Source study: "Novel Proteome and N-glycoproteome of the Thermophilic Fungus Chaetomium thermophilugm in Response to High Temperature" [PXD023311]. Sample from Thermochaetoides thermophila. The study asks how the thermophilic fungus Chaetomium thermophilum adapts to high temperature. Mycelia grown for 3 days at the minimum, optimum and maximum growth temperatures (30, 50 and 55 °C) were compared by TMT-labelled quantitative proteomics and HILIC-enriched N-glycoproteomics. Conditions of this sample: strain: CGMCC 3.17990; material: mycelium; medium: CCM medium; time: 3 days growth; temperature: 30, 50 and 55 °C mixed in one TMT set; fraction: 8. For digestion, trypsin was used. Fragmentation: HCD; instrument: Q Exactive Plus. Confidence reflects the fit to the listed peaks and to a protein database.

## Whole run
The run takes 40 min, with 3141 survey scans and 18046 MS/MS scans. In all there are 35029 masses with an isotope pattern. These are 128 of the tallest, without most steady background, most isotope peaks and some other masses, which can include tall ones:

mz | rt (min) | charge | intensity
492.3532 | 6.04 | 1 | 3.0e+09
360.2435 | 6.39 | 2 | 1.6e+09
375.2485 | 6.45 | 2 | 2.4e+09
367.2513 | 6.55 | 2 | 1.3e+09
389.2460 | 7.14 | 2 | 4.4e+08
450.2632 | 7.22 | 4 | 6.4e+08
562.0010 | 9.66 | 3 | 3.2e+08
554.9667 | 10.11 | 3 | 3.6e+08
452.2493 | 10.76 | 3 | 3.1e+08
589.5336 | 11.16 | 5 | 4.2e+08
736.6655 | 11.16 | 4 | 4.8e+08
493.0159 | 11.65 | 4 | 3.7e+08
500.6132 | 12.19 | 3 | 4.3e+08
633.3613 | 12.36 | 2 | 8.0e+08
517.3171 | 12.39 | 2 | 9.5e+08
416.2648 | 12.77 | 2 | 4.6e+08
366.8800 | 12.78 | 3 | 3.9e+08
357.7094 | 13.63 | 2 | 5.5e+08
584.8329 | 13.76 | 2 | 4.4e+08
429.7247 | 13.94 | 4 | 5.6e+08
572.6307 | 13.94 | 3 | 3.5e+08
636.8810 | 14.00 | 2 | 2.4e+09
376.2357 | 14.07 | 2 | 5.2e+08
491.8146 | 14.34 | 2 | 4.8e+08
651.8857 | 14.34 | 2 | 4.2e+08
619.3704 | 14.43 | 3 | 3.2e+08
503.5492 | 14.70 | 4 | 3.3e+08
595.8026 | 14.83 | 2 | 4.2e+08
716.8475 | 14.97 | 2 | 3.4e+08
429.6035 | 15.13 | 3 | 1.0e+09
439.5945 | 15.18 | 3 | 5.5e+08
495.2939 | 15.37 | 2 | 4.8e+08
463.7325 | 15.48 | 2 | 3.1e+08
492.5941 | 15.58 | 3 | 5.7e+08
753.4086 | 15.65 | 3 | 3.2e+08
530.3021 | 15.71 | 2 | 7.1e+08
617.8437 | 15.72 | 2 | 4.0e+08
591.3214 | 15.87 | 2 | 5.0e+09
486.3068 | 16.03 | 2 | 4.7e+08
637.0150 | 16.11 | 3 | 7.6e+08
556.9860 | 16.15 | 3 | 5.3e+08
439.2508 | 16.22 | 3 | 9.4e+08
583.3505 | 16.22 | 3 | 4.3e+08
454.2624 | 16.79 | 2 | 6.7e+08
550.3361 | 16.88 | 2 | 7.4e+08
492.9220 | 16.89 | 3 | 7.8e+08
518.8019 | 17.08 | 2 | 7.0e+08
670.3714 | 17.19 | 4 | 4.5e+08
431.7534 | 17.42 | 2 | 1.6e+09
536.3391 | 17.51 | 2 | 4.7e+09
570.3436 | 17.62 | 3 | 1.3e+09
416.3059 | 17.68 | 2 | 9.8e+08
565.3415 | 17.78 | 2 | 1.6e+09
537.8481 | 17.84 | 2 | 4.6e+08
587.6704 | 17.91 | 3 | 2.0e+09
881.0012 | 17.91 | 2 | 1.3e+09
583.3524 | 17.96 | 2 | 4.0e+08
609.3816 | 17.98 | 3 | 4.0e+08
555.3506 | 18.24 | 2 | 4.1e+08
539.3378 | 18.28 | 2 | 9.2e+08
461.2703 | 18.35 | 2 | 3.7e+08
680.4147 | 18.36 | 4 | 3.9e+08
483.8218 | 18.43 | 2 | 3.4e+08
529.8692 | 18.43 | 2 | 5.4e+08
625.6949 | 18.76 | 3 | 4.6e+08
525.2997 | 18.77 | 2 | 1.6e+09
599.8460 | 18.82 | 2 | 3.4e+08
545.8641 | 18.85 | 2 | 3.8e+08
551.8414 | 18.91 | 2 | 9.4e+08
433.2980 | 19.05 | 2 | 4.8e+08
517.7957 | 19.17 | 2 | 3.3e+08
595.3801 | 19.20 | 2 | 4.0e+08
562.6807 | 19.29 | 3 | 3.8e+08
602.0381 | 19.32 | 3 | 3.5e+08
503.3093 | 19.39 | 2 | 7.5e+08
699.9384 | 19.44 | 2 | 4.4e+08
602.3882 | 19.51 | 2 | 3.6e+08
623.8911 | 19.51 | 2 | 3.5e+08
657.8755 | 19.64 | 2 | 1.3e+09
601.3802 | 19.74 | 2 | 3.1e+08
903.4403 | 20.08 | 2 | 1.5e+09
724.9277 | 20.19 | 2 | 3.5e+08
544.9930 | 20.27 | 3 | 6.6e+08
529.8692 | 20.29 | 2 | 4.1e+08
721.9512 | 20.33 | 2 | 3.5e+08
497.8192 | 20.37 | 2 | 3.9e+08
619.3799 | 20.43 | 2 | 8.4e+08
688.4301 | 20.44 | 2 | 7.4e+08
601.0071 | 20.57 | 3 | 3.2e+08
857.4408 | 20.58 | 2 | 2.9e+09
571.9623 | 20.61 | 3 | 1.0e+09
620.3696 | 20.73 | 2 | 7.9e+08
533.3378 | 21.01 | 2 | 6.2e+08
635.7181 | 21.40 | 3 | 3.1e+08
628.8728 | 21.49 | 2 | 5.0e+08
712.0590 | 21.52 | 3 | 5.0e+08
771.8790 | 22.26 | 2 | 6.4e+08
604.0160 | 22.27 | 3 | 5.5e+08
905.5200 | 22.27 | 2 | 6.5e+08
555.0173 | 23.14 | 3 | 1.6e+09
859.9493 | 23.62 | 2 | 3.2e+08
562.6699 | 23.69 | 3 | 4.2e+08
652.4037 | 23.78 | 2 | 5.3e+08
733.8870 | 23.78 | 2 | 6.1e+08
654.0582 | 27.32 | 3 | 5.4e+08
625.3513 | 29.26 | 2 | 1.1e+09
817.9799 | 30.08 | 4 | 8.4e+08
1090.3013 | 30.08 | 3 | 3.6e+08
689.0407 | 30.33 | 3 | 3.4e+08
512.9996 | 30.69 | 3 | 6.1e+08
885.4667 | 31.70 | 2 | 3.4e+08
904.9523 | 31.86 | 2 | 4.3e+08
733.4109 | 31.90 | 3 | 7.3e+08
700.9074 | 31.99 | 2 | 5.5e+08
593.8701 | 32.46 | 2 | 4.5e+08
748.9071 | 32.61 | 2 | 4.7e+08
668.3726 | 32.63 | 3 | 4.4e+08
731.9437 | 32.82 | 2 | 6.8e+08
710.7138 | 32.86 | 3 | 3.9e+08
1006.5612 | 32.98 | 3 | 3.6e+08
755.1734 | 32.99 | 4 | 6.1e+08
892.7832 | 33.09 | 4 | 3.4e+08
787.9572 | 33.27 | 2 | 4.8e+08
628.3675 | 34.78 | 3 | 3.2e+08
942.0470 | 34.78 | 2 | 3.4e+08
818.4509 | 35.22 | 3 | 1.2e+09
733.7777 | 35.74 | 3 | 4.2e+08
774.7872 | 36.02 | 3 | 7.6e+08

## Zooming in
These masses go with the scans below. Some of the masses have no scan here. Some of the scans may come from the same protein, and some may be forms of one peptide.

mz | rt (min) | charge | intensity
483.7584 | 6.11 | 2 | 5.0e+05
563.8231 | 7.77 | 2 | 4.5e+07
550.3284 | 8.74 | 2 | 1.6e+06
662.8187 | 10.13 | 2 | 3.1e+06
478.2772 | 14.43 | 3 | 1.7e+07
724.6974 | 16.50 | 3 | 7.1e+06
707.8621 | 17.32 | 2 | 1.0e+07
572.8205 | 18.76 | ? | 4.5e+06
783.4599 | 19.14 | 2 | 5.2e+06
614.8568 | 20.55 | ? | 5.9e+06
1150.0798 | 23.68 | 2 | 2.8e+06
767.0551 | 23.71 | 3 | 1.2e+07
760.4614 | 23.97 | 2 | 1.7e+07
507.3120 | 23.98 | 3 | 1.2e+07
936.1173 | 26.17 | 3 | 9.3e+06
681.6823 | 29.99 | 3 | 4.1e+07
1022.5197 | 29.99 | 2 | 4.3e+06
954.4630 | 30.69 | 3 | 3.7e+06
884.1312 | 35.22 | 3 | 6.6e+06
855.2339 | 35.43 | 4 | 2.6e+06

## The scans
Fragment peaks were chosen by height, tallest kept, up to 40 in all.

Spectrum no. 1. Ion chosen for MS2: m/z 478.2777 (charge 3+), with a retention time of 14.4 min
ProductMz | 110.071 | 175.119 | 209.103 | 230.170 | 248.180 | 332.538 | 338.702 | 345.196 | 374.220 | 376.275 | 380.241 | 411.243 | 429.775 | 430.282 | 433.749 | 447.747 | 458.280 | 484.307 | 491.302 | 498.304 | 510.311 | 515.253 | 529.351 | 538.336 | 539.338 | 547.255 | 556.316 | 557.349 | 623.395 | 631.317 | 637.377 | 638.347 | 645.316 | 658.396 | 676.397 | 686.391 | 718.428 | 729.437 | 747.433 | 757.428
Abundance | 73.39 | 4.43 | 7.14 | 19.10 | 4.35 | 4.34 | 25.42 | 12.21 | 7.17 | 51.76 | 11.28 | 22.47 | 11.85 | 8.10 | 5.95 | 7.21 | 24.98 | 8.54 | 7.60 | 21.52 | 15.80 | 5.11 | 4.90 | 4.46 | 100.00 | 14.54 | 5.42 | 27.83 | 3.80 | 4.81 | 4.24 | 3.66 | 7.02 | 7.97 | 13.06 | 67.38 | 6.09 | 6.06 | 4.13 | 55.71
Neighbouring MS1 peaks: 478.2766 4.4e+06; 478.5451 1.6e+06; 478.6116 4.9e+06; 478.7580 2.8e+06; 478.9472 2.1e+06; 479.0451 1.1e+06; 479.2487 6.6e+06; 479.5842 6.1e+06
Match: (+229.16)-DIVEAHYK(+229.16) [99%]
From: Glutamine synthetase (CTHT_0062540, G0SE59, Chaetomium thermophilum)
Ion assignments: 376.275: y_1, 539.338: y_2, 676.397: y_3, 338.702: y_3²⁺, 747.433: y_4, 374.220: y_4²⁺, 345.196: b_1, 458.280: b_2, 557.349: b_3, 686.391: b_4, 757.428: b_5, 447.747: b_6²⁺, 430.282: a_2, 529.351: a_3, 658.396: a_4, 729.437: a_5, 209.103: AH internal, 110.071: immonium H, 230.170: whole tag

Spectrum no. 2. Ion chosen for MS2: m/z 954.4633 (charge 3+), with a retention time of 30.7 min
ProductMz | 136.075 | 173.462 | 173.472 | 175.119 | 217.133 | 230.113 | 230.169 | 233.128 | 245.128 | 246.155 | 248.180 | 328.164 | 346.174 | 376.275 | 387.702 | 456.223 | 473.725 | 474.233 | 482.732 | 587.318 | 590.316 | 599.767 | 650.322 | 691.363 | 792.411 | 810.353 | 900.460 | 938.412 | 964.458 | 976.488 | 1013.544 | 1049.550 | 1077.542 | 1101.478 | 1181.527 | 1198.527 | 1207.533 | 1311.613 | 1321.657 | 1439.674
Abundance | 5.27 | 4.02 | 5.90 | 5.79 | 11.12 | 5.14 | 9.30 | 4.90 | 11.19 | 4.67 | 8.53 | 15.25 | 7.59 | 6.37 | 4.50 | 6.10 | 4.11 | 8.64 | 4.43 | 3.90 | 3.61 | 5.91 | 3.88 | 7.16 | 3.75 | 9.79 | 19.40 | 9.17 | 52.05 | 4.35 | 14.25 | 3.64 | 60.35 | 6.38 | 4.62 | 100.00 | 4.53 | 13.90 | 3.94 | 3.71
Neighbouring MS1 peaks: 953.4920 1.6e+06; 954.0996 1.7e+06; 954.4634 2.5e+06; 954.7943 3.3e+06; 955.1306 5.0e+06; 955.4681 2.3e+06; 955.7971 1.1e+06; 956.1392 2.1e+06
Match: (+229.16)-AAM(+15.99)ATTGDLPFTQLPYQC(+57.02)FQEAR [99%]
From: Large ribosomal subunit protein mL38 (CTHT_0028920, G0S7V2, Chaetomium thermophilum)
Ion assignments: 175.119: y_1, 246.155: y_2, 650.322: y_5, 810.353: y_6, 938.412: y_7, 1101.478: y_8, 1198.527: y_9, 599.767: y_9²⁺, 1311.613: y_10, 1439.674: y_11, 590.316: b_4, 691.363: b_5, 792.411: b_6, 964.458: b_8, 1077.542: b_9, 1321.657: b_11, 900.460: b_8-CH4SO, 1013.544: b_9-CH4SO, 1049.550: a_9, 217.133: PF-CO internal, 230.113: TQ internal, 245.128: PF internal, 328.164: PFT-H2O internal, 346.174: PFT internal, 474.233: PFTQ internal, 587.318: PFTQL internal, 136.075: immonium Y, 230.169: whole tag

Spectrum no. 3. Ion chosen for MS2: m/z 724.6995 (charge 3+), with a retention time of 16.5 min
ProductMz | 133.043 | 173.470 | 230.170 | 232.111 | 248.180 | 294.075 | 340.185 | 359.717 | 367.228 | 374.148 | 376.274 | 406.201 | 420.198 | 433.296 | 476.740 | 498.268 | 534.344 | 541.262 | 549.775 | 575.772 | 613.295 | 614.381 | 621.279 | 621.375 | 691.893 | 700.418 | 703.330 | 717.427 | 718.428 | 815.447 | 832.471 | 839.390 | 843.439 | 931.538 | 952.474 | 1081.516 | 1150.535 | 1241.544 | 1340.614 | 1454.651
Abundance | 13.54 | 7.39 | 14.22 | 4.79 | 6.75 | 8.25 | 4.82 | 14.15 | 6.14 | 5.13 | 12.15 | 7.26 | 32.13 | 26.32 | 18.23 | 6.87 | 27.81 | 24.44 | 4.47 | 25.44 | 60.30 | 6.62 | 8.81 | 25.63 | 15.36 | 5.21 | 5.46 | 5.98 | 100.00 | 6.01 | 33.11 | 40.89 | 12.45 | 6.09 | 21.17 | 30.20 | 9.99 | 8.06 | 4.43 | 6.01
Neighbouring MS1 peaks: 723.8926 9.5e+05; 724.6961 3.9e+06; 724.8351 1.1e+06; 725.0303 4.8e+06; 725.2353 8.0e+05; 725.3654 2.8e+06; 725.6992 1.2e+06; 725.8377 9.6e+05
Match: (+229.16)-HMDPELEC(+57.02)VNPSTGK(+229.16) [99%]
From: Ribosomal RNA-processing protein 40 (CTHT_0008000, G0RZX8, Chaetomium thermophilum)
Ion assignments: 376.274: y_1, 433.296: y_2, 534.344: y_3, 621.375: y_4, 718.428: y_5, 359.717: y_5²⁺, 832.471: y_6, 931.538: y_7, 367.228: b_1, 498.268: b_2, 613.295: b_3, 839.390: b_5, 420.198: b_5²⁺, 952.474: b_6, 476.740: b_6²⁺, 1081.516: b_7, 541.262: b_7²⁺, 1241.544: b_8, 621.279: b_8²⁺, 1340.614: b_9, 1454.651: b_10, 700.418: y_5-H2O, 815.447: y_6-NH3, 340.185: PEL internal, 374.148: C(+57.02)VN internal, 133.043: immonium C(cam), 230.170: whole tag

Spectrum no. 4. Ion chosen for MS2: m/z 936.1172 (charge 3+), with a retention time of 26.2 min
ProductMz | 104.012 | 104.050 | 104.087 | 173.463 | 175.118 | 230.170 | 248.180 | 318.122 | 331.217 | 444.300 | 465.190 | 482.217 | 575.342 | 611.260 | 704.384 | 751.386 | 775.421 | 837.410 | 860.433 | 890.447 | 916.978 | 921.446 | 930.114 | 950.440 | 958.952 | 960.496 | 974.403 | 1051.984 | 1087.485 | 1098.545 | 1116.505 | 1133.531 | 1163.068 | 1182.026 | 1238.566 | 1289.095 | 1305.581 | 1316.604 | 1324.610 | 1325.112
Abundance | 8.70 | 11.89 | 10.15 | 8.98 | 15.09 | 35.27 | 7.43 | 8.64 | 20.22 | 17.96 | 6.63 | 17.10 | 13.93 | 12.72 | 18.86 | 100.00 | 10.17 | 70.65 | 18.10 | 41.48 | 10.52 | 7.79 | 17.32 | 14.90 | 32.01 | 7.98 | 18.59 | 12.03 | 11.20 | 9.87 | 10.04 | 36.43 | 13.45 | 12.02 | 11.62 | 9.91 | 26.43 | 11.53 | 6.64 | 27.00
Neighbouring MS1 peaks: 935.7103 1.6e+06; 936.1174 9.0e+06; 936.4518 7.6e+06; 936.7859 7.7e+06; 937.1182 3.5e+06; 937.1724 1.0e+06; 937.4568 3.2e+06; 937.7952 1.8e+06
Match: (+229.16)-TIMEADQDGDGK(+229.16)ISFEEFC(+57.02)R [99%]
From: Calcineurin subunit B (CTHT_0067720, G0SGV6, Chaetomium thermophilum)
Ion assignments: 175.118: y_1, 482.217: y_3, 611.260: y_4, 974.403: y_7, 1087.485: y_8, 751.386: y_10²⁺, 837.410: y_12²⁺, 958.952: y_14²⁺, 1051.984: y_16²⁺, 1116.505: y_17²⁺, 1182.026: y_18²⁺, 1238.566: y_19²⁺, 331.217: b_1, 444.300: b_2, 575.342: b_3, 704.384: b_4, 775.421: b_5, 890.447: b_6, 1133.531: b_8, 1305.581: b_10, 860.433: b_12²⁺, 916.978: b_13²⁺, 960.496: b_14²⁺, 1098.545: b_16²⁺, 1163.068: b_17²⁺, 318.122: y_2-NH3, 465.190: y_3-NH3, 950.440: y_14-NH3²⁺, 930.114: parent-H2O³⁺, 230.170: whole tag

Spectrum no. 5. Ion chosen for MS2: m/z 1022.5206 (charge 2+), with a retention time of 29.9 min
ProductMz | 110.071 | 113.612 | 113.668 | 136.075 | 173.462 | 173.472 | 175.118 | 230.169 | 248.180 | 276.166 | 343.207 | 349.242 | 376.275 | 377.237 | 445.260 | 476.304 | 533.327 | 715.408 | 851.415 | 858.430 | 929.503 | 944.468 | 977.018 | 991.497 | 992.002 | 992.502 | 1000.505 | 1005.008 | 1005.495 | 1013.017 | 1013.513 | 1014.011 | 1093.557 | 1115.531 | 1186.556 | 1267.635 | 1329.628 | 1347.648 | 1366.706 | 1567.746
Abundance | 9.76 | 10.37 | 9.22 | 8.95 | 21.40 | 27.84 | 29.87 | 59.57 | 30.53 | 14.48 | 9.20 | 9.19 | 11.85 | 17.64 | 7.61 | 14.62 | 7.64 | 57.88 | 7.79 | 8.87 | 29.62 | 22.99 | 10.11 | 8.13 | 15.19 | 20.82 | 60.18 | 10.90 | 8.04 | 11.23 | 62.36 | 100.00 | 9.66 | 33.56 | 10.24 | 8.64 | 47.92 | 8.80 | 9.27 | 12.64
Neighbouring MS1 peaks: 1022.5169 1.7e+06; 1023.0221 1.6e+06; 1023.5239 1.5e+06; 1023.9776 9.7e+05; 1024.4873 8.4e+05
Match: (+229.16)-FVGYLEEEAVHTYTR picked at isotope +1 [99%]
From: Alternative oxidase (CTHT_0031430, G0S4L5, Chaetomium thermophilum)
Ion assignments: 175.118: y_1, 276.166: y_2, 1347.648: y_11, 1567.746: y_13, 377.237: b_1, 476.304: b_2, 533.327: b_3, 1267.635: b_9, 1366.706: b_10, 1329.628: y_11-H2O, 349.242: a_1, 1013.017: parent-H2O²⁺, 1013.513: parent-NH3²⁺, 110.071: immonium H, 136.075: immonium Y, 230.169: whole tag, 1014.011: parent-NH3²⁺ iso1

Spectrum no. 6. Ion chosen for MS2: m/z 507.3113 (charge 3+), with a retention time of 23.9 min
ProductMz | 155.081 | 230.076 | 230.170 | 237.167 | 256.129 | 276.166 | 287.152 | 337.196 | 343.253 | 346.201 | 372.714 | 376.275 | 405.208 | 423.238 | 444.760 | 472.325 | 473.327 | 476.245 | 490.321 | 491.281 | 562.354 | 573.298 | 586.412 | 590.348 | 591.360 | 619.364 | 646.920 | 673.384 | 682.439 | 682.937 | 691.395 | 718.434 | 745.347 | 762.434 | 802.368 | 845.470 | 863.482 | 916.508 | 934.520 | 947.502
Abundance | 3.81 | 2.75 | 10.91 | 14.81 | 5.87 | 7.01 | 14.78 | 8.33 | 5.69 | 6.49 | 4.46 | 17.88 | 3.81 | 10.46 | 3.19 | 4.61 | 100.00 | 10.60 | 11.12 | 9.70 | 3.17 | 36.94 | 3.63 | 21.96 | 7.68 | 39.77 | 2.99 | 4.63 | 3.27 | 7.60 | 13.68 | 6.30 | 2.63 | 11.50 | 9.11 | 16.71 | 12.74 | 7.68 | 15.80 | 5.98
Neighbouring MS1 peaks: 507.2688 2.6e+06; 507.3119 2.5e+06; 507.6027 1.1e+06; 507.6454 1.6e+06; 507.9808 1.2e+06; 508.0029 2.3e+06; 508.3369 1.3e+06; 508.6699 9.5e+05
Match: (+229.16)-FNVTATAIPK(+229.16) [99%]
From: CDP-diacylglycerol--serine O-phosphatidyltransferase (CTHT_0048810, G0SB42, Chaetomium thermophilum)
Ion assignments: 376.275: y_1, 473.327: y_2, 237.167: y_2²⁺, 586.412: y_3, 491.281: b_2, 590.348: b_3, 691.395: b_4, 762.434: b_5, 863.482: b_6, 934.520: b_7, 673.384: b_4-H2O, 845.470: b_6-H2O, 916.508: b_7-H2O, 562.354: a_3, 230.170: whole tag
Likely interfering peptide: (+229.16)-LFEVGGDPAETR (3+), giving 276.166: y_2, 405.208: y_3, 476.245: y_4, 490.321: b_2, 573.298: y_5, 619.364: b_3, 718.434: b_4, 745.347: y_7, 802.368: y_8, 947.502: b_7

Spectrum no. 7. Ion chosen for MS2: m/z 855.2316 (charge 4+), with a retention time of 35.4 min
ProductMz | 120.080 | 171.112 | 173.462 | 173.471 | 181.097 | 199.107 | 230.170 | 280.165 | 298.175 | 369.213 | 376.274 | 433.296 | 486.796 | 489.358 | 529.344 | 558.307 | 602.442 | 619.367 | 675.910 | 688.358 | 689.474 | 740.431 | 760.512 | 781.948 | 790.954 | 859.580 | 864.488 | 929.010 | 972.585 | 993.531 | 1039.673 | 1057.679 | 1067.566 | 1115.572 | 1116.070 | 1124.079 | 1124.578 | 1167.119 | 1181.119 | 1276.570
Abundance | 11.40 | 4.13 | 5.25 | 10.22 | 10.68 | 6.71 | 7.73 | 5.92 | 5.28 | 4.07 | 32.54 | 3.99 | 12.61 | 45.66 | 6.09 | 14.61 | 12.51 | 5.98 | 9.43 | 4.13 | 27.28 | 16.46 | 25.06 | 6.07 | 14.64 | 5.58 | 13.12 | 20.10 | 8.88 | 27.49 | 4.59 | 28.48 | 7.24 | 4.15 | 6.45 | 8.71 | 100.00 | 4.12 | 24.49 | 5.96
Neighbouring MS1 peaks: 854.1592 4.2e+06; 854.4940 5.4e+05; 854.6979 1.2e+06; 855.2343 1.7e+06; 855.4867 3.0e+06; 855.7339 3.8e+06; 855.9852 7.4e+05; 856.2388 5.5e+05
Match: (+229.16)-VNN(+0.98)GK(+229.16)PPALETFEEFDIPTVASLLK(+229.16) [85%]; (+229.16)-VN(+0.98)NGK(+229.16)PPALETFEEFDIPTVASLLK(+229.16) [10%]
Positional isomers that this scan does not fully resolve.
From: Putative rho-GTPase-activating protein (CTHT_0029220, G0S834, Chaetomium thermophilum)
Ion assignments, assuming the first: 376.274: y_1, 489.358: y_2, 602.442: y_3, 689.474: y_4, 760.512: y_5, 859.580: y_6, 1057.679: y_8, 529.344: y_8²⁺, 558.307: b_3, 972.585: b_5, 486.796: b_5²⁺, 619.367: b_8²⁺, 675.910: b_9²⁺, 740.431: b_10²⁺, 790.954: b_11²⁺, 864.488: b_12²⁺, 929.010: b_13²⁺, 993.531: b_14²⁺, 1124.578: b_16²⁺, 1181.119: b_17²⁺, 1039.673: y_8-H2O, 781.948: b_11-H2O²⁺, 1115.572: b_16-H2O²⁺, 1116.070: b_16-NH3²⁺, 171.112: VA internal, 181.097: PT-H2O internal, 199.107: PT internal, 280.165: PTV-H2O internal, 298.175: PTV internal, 369.213: PTVA internal, 120.080: immonium F, 230.170: whole tag

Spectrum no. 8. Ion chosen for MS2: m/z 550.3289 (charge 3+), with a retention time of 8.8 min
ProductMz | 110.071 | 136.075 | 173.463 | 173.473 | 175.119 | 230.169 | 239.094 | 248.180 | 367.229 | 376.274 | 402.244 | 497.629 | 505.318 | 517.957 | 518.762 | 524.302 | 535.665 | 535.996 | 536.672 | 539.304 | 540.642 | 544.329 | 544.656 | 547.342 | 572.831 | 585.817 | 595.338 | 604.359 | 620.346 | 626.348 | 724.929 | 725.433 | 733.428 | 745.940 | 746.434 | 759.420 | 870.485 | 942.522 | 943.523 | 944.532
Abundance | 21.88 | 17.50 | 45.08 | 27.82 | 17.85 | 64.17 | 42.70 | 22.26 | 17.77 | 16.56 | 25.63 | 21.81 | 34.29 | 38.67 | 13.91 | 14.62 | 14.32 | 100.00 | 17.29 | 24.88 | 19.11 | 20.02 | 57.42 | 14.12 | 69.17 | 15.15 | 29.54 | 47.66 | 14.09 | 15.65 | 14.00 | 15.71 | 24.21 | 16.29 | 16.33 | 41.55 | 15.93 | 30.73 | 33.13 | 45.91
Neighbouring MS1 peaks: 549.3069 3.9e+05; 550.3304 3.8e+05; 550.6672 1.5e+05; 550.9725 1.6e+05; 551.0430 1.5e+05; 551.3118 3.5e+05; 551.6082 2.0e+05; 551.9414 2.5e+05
Match: no reliable match

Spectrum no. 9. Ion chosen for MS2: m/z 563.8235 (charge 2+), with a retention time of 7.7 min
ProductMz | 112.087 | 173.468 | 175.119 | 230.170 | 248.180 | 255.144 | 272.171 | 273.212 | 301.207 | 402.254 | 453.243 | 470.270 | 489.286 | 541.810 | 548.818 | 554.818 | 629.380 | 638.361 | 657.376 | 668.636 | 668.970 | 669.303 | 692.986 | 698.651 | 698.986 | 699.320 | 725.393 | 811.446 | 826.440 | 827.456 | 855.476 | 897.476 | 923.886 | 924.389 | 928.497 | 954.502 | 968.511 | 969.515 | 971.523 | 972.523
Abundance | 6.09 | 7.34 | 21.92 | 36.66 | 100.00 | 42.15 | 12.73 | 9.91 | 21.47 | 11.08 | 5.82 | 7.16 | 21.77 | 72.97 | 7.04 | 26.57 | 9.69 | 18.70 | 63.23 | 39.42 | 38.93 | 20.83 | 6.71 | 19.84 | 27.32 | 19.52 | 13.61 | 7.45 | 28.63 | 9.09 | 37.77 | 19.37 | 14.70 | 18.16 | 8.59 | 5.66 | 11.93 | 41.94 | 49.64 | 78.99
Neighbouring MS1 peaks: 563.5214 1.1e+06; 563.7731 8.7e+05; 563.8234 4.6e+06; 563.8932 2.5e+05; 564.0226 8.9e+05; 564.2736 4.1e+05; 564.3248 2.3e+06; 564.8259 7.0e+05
Match: (+229.16)-ATSPAPTPR [99%]
From: Putative rho-GTPase-activating protein (CTHT_0029220, G0S834, Chaetomium thermophilum)
Ion assignments: 175.119: y_1, 272.171: y_2, 470.270: y_4, 638.361: y_6, 725.393: y_7, 826.440: y_8, 301.207: b_1, 402.254: b_2, 489.286: b_3, 657.376: b_5, 855.476: b_7, 255.144: y_2-NH3, 453.243: y_4-NH3, 273.212: a_1, 629.380: a_5, 554.818: parent-H2O²⁺, 112.087: immonium R-NH3, 230.170: whole tag

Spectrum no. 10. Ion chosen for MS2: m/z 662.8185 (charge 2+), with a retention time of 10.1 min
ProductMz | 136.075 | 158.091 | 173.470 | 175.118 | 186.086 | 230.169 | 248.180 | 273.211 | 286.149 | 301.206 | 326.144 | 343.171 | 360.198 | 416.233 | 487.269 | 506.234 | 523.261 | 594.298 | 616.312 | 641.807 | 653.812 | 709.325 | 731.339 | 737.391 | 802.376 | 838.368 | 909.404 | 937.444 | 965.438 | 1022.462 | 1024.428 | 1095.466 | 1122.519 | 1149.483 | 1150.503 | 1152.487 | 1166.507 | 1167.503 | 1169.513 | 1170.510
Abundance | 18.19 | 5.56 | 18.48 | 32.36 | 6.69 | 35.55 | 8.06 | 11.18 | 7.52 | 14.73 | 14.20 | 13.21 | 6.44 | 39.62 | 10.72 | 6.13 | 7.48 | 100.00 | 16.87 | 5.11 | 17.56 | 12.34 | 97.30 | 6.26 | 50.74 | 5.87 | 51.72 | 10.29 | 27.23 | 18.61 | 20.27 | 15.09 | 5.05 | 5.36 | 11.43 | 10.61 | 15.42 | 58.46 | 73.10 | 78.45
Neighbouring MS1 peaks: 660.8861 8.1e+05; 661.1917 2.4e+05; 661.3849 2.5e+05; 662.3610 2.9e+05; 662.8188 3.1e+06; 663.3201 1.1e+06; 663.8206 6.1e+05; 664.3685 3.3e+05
Match: (+229.16)-ADAEDAYGQR [99%]
From: Putative rho-GTPase-activating protein (CTHT_0029220, G0S834, Chaetomium thermophilum)
Ion assignments: 175.118: y_1, 360.198: y_3, 523.261: y_4, 594.298: y_5, 709.325: y_6, 838.368: y_7, 909.404: y_8, 1024.428: y_9, 301.206: b_1, 416.233: b_2, 487.269: b_3, 616.312: b_4, 731.339: b_5, 802.376: b_6, 965.438: b_7, 1022.462: b_8, 158.091: y_1-NH3, 286.149: y_2-NH3, 343.171: y_3-NH3, 506.234: y_4-NH3, 273.211: a_1, 937.444: a_7, 653.812: parent-H2O²⁺, 186.086: GQ internal, 136.075: immonium Y, 230.169: whole tag

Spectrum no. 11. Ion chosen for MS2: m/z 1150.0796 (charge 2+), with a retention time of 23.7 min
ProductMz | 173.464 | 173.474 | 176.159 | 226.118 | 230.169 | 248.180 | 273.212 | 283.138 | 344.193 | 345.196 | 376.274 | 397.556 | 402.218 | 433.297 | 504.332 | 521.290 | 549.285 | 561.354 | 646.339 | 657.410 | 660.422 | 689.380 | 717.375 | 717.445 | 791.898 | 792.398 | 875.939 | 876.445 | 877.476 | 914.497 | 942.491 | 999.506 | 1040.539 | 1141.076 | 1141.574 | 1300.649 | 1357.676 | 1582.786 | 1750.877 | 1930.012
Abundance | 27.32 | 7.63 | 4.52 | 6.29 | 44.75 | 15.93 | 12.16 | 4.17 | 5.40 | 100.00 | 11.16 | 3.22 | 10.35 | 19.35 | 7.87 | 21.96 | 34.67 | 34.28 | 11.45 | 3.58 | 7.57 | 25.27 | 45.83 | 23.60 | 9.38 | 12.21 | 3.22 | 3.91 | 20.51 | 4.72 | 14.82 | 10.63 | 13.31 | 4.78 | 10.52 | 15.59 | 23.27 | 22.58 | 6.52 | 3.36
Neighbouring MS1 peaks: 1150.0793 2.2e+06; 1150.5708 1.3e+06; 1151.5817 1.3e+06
Match: (+229.16)-N(+0.98)GFPAPQGPYYC(+57.02)GVGAGK(+229.16) [99%]
From: Glutamine synthetase (CTHT_0062540, G0SE59, Chaetomium thermophilum)
Ion assignments: 376.274: y_1, 433.297: y_2, 504.332: y_3, 561.354: y_4, 660.422: y_5, 717.445: y_6, 877.476: y_7, 1040.539: y_8, 1300.649: y_10, 1357.676: y_11, 1582.786: y_13, 791.898: y_13²⁺, 1750.877: y_15, 875.939: y_15²⁺, 345.196: b_1, 402.218: b_2, 549.285: b_3, 646.339: b_4, 717.375: b_5, 942.491: b_7, 999.506: b_8, 521.290: a_3, 689.380: a_5, 914.497: a_7, 1141.076: parent-H2O²⁺, 1141.574: parent-NH3²⁺, 226.118: PQ internal, 283.138: PQG internal, 230.169: whole tag, 792.398: y_13²⁺ iso1, 876.445: y_15²⁺ iso1

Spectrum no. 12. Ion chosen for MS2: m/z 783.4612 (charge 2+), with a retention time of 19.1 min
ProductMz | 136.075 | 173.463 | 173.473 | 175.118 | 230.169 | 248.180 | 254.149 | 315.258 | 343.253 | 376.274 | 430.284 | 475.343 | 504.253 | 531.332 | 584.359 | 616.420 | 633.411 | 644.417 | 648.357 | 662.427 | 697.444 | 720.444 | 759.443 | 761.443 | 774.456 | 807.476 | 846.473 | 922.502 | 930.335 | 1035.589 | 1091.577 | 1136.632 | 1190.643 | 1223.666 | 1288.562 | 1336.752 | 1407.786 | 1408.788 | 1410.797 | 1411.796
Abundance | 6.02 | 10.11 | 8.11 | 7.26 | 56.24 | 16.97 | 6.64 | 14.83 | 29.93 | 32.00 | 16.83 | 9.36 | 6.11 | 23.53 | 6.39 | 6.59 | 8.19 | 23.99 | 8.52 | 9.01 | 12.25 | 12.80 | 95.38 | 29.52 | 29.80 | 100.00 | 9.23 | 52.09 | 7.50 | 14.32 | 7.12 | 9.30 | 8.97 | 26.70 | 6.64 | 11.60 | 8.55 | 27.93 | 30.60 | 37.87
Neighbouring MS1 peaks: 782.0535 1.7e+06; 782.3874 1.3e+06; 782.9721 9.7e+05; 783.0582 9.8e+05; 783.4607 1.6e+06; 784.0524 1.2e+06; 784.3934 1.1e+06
Match: (+229.16)-LSTLN(+0.98)SSGTVK(+229.16) [99%]
From: Putative rho-GTPase-activating protein (CTHT_0029220, G0S834, Chaetomium thermophilum)
Ion assignments: 376.274: y_1, 475.343: y_2, 633.411: y_4, 720.444: y_5, 807.476: y_6, 922.502: y_7, 1035.589: y_8, 1136.632: y_9, 1223.666: y_10, 343.253: b_1, 430.284: b_2, 531.332: b_3, 644.417: b_4, 759.443: b_5, 846.473: b_6, 1091.577: b_9, 1190.643: b_10, 315.258: a_1, 616.420: a_4, 774.456: parent-H2O²⁺, 230.169: whole tag

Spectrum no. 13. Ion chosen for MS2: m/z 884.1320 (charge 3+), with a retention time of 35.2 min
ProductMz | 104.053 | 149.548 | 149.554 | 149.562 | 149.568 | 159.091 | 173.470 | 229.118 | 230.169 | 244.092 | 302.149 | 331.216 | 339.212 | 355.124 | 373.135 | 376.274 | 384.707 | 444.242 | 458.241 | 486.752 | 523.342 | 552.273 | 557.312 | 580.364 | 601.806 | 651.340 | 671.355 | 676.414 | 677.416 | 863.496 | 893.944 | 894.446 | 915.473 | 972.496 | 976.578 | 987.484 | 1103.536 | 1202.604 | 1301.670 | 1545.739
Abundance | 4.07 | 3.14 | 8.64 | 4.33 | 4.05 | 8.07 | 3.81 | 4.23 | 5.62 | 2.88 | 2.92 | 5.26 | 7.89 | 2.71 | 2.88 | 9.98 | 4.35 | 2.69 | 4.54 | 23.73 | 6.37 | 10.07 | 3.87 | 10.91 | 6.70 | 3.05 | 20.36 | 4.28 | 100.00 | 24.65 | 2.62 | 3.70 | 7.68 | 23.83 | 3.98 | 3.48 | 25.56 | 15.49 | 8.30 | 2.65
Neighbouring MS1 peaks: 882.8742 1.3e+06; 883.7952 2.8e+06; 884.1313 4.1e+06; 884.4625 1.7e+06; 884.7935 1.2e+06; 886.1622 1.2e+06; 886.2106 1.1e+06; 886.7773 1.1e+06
Match: (+229.16)-TPENPFGMVVEDQLWPGFK(+229.16) picked at isotope +1 [99%]
From: Uncharacterized protein (CTHT_0024080, G0S549, Chaetomium thermophilum)
Ion assignments: 376.274: y_1, 523.342: y_2, 580.364: y_3, 677.416: y_4, 339.212: y_4²⁺, 863.496: y_5, 976.578: y_6, 331.216: b_1, 557.312: b_3, 671.355: b_4, 915.473: b_6, 972.496: b_7, 1103.536: b_8, 1202.604: b_9, 1301.670: b_10, 1545.739: b_12, 229.118: VE internal, 244.092: EN internal, 302.149: PFG internal, 355.124: EDQ-H2O internal, 373.135: EDQ internal, 104.053: immonium M, 159.091: immonium W, 230.169: whole tag

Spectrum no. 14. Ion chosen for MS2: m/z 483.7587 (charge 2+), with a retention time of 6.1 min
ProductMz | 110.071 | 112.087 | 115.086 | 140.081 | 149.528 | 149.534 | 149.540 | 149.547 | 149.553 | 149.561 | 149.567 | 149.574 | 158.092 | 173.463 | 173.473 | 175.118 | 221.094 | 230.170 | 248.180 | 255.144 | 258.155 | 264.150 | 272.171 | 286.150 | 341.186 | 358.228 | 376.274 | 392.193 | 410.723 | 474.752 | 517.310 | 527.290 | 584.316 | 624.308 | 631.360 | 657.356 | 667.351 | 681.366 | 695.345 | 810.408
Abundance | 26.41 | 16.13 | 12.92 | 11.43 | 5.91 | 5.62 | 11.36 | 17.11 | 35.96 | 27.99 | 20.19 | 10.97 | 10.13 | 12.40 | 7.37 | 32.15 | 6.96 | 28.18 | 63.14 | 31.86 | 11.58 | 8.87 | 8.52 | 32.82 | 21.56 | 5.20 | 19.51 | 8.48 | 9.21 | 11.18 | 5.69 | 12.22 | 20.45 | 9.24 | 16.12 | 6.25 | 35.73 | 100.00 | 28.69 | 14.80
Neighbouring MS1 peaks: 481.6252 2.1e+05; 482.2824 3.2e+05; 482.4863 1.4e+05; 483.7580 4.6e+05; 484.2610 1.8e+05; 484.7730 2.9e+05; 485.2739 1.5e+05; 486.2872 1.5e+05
Match: (+42.01)-SRPGPSAPR [99%]
From: DASH complex subunit ASK1 (ASK1, G0S8F9, Chaetomium thermophilum)
Ion assignments: 175.118: y_1, 272.171: y_2, 527.290: y_5, 264.150: y_5²⁺, 584.316: y_6, 681.366: y_7, 341.186: y_7²⁺, 286.150: b_2, 624.308: b_6, 695.345: b_7, 158.092: y_1-NH3, 255.144: y_2-NH3, 410.723: y_8-NH3²⁺, 258.155: a_2, 667.351: a_7, 474.752: parent-H2O²⁺, 112.087: immonium R-NH3

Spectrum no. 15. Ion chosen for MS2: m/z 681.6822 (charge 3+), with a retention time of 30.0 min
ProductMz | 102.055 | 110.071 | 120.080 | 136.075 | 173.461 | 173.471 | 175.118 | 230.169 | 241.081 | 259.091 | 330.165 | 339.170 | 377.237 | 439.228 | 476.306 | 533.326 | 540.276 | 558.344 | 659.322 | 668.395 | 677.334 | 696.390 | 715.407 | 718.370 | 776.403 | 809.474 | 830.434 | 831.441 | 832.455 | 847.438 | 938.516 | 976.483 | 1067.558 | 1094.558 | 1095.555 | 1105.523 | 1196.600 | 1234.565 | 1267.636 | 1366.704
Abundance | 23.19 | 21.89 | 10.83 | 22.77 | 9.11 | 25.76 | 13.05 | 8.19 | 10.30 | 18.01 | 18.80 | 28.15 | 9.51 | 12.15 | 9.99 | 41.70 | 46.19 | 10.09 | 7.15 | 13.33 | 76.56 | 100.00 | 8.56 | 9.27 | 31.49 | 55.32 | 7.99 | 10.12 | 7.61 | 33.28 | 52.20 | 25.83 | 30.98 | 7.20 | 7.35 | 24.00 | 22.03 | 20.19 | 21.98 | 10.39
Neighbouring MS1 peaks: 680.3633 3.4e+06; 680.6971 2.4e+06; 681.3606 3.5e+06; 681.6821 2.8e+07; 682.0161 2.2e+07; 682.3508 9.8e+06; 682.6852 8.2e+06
Match: (+229.16)-FVGYLEEEAVHTYTR [99%]
From: Alternative oxidase (CTHT_0031430, G0S4L5, Chaetomium thermophilum)
Ion assignments: 175.118: y_1, 439.228: y_3, 540.276: y_4, 677.334: y_5, 339.170: y_5²⁺, 776.403: y_6, 847.438: y_7, 976.483: y_8, 1105.523: y_9, 1234.565: y_10, 377.237: b_1, 476.306: b_2, 533.326: b_3, 696.390: b_4, 809.474: b_5, 938.516: b_6, 1067.558: b_7, 1196.600: b_8, 1267.636: b_9, 1366.704: b_10, 659.322: y_5-H2O, 330.165: y_5-H2O²⁺, 668.395: a_4, 241.081: EE-H2O internal, 259.091: EE internal, 102.055: immonium E, 110.071: immonium H, 120.080: immonium F, 136.075: immonium Y, 230.169: whole tag

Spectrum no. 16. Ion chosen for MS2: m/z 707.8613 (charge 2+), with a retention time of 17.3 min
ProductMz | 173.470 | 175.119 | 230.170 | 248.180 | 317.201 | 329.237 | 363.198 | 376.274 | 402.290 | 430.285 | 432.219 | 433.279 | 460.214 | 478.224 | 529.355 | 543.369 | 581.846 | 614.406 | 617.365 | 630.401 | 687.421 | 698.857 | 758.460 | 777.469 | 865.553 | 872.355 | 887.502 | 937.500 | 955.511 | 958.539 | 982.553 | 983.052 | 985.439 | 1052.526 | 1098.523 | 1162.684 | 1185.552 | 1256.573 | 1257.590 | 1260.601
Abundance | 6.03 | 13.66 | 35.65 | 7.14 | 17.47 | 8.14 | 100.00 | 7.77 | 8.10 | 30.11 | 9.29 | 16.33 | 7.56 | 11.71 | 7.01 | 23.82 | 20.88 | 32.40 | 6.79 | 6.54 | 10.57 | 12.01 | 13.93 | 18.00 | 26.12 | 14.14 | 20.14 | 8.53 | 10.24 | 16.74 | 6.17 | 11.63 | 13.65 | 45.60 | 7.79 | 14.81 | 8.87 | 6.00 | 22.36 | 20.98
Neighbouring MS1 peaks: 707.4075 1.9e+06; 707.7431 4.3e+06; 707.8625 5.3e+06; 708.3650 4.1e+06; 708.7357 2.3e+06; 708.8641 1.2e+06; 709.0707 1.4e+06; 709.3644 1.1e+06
Match: (+229.16)-SIIAYC(+57.02)N(+0.98)STR [99%]
From: Guanine nucleotide-binding protein subunit gamma (CTHT_0069370, G0SHB0, Chaetomium thermophilum)
Ion assignments: 175.119: y_1, 363.198: y_3, 478.224: y_4, 872.355: y_7, 985.439: y_8, 1098.523: y_9, 317.201: b_1, 430.285: b_2, 543.369: b_3, 614.406: b_4, 777.469: b_5, 937.500: b_6, 1052.526: b_7, 460.214: y_4-H2O, 402.290: a_2, 698.857: parent-H2O²⁺, 230.170: whole tag

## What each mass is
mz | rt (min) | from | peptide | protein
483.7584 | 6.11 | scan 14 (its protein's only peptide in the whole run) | (+42.01)-SRPGPSAPR | ASK1 (rests on one peptide)
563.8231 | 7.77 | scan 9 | (+229.16)-ATSPAPTPR | Putative rho-GTPase-activating protein (G0S834)
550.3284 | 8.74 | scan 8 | unlabelled | -
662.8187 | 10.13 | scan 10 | (+229.16)-ADAEDAYGQR | Putative rho-GTPase-activating protein (G0S834)
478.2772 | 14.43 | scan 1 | (+229.16)-DIVEAHYK(+229.16) | Glutamine synthetase (G0SE59)
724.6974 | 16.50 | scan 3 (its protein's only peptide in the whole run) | (+229.16)-HMDPELEC(+57.02)VNPSTGK(+229.16) | Ribosomal RNA-processing protein 40 (G0RZX8) (rests on one peptide)
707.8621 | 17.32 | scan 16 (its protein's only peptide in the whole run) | (+229.16)-SIIAYC(+57.02)N(+0.98)STR | Guanine nucleotide-binding protein subunit gamma (G0SHB0) (rests on one peptide)
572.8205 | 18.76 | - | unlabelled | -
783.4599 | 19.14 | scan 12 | (+229.16)-LSTLN(+0.98)SSGTVK(+229.16) | Putative rho-GTPase-activating protein (G0S834)
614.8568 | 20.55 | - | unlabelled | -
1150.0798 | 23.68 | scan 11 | (+229.16)-N(+0.98)GFPAPQGPYYC(+57.02)GVGAGK(+229.16) | Glutamine synthetase (G0SE59)
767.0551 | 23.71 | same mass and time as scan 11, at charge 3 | (+229.16)-N(+0.98)GFPAPQGPYYC(+57.02)GVGAGK(+229.16) | Glutamine synthetase (G0SE59)
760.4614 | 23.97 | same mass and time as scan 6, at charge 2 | (+229.16)-FNVTATAIPK(+229.16) | CDP-diacylglycerol--serine O-phosphatidyltransferase (G0SB42)
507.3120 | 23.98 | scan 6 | (+229.16)-FNVTATAIPK(+229.16) | CDP-diacylglycerol--serine O-phosphatidyltransferase (G0SB42)
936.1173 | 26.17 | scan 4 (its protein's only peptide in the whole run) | (+229.16)-TIMEADQDGDGK(+229.16)ISFEEFC(+57.02)R | Calcineurin subunit B (G0SGV6) (rests on one peptide)
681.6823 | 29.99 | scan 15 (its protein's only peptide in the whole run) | (+229.16)-FVGYLEEEAVHTYTR | Alternative oxidase (G0S4L5) (rests on one peptide)
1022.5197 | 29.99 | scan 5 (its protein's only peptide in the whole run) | (+229.16)-FVGYLEEEAVHTYTR picked at isotope +1 | Alternative oxidase (G0S4L5) (rests on one peptide)
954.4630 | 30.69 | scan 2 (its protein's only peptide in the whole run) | (+229.16)-AAM(+15.99)ATTGDLPFTQLPYQC(+57.02)FQEAR | Large ribosomal subunit protein mL38 (G0S7V2) (rests on one peptide)
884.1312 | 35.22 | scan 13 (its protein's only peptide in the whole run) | (+229.16)-TPENPFGMVVEDQLWPGFK(+229.16) picked at isotope +1 | Uncharacterized protein (G0S549) (rests on one peptide)
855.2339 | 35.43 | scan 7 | (+229.16)-VNN(+0.98)GK(+229.16)PPALETFEEFDIPTVASLLK(+229.16) (site uncertain) | Putative rho-GTPase-activating protein (G0S834)

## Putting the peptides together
- Scans 1 and 11: 2 peptides of Glutamine synthetase (CTHT_0062540, G0SE59, Chaetomium thermophilum). These scans cover residues 153-170 and 175-182 of its 363 residues.
- Scans 7, 9, 10 and 12: 4 peptides of Putative rho-GTPase-activating protein (CTHT_0029220, G0S834, Chaetomium thermophilum). These scans cover residues 42-51, 522-546, 666-676 and 711-719 of its 899 residues.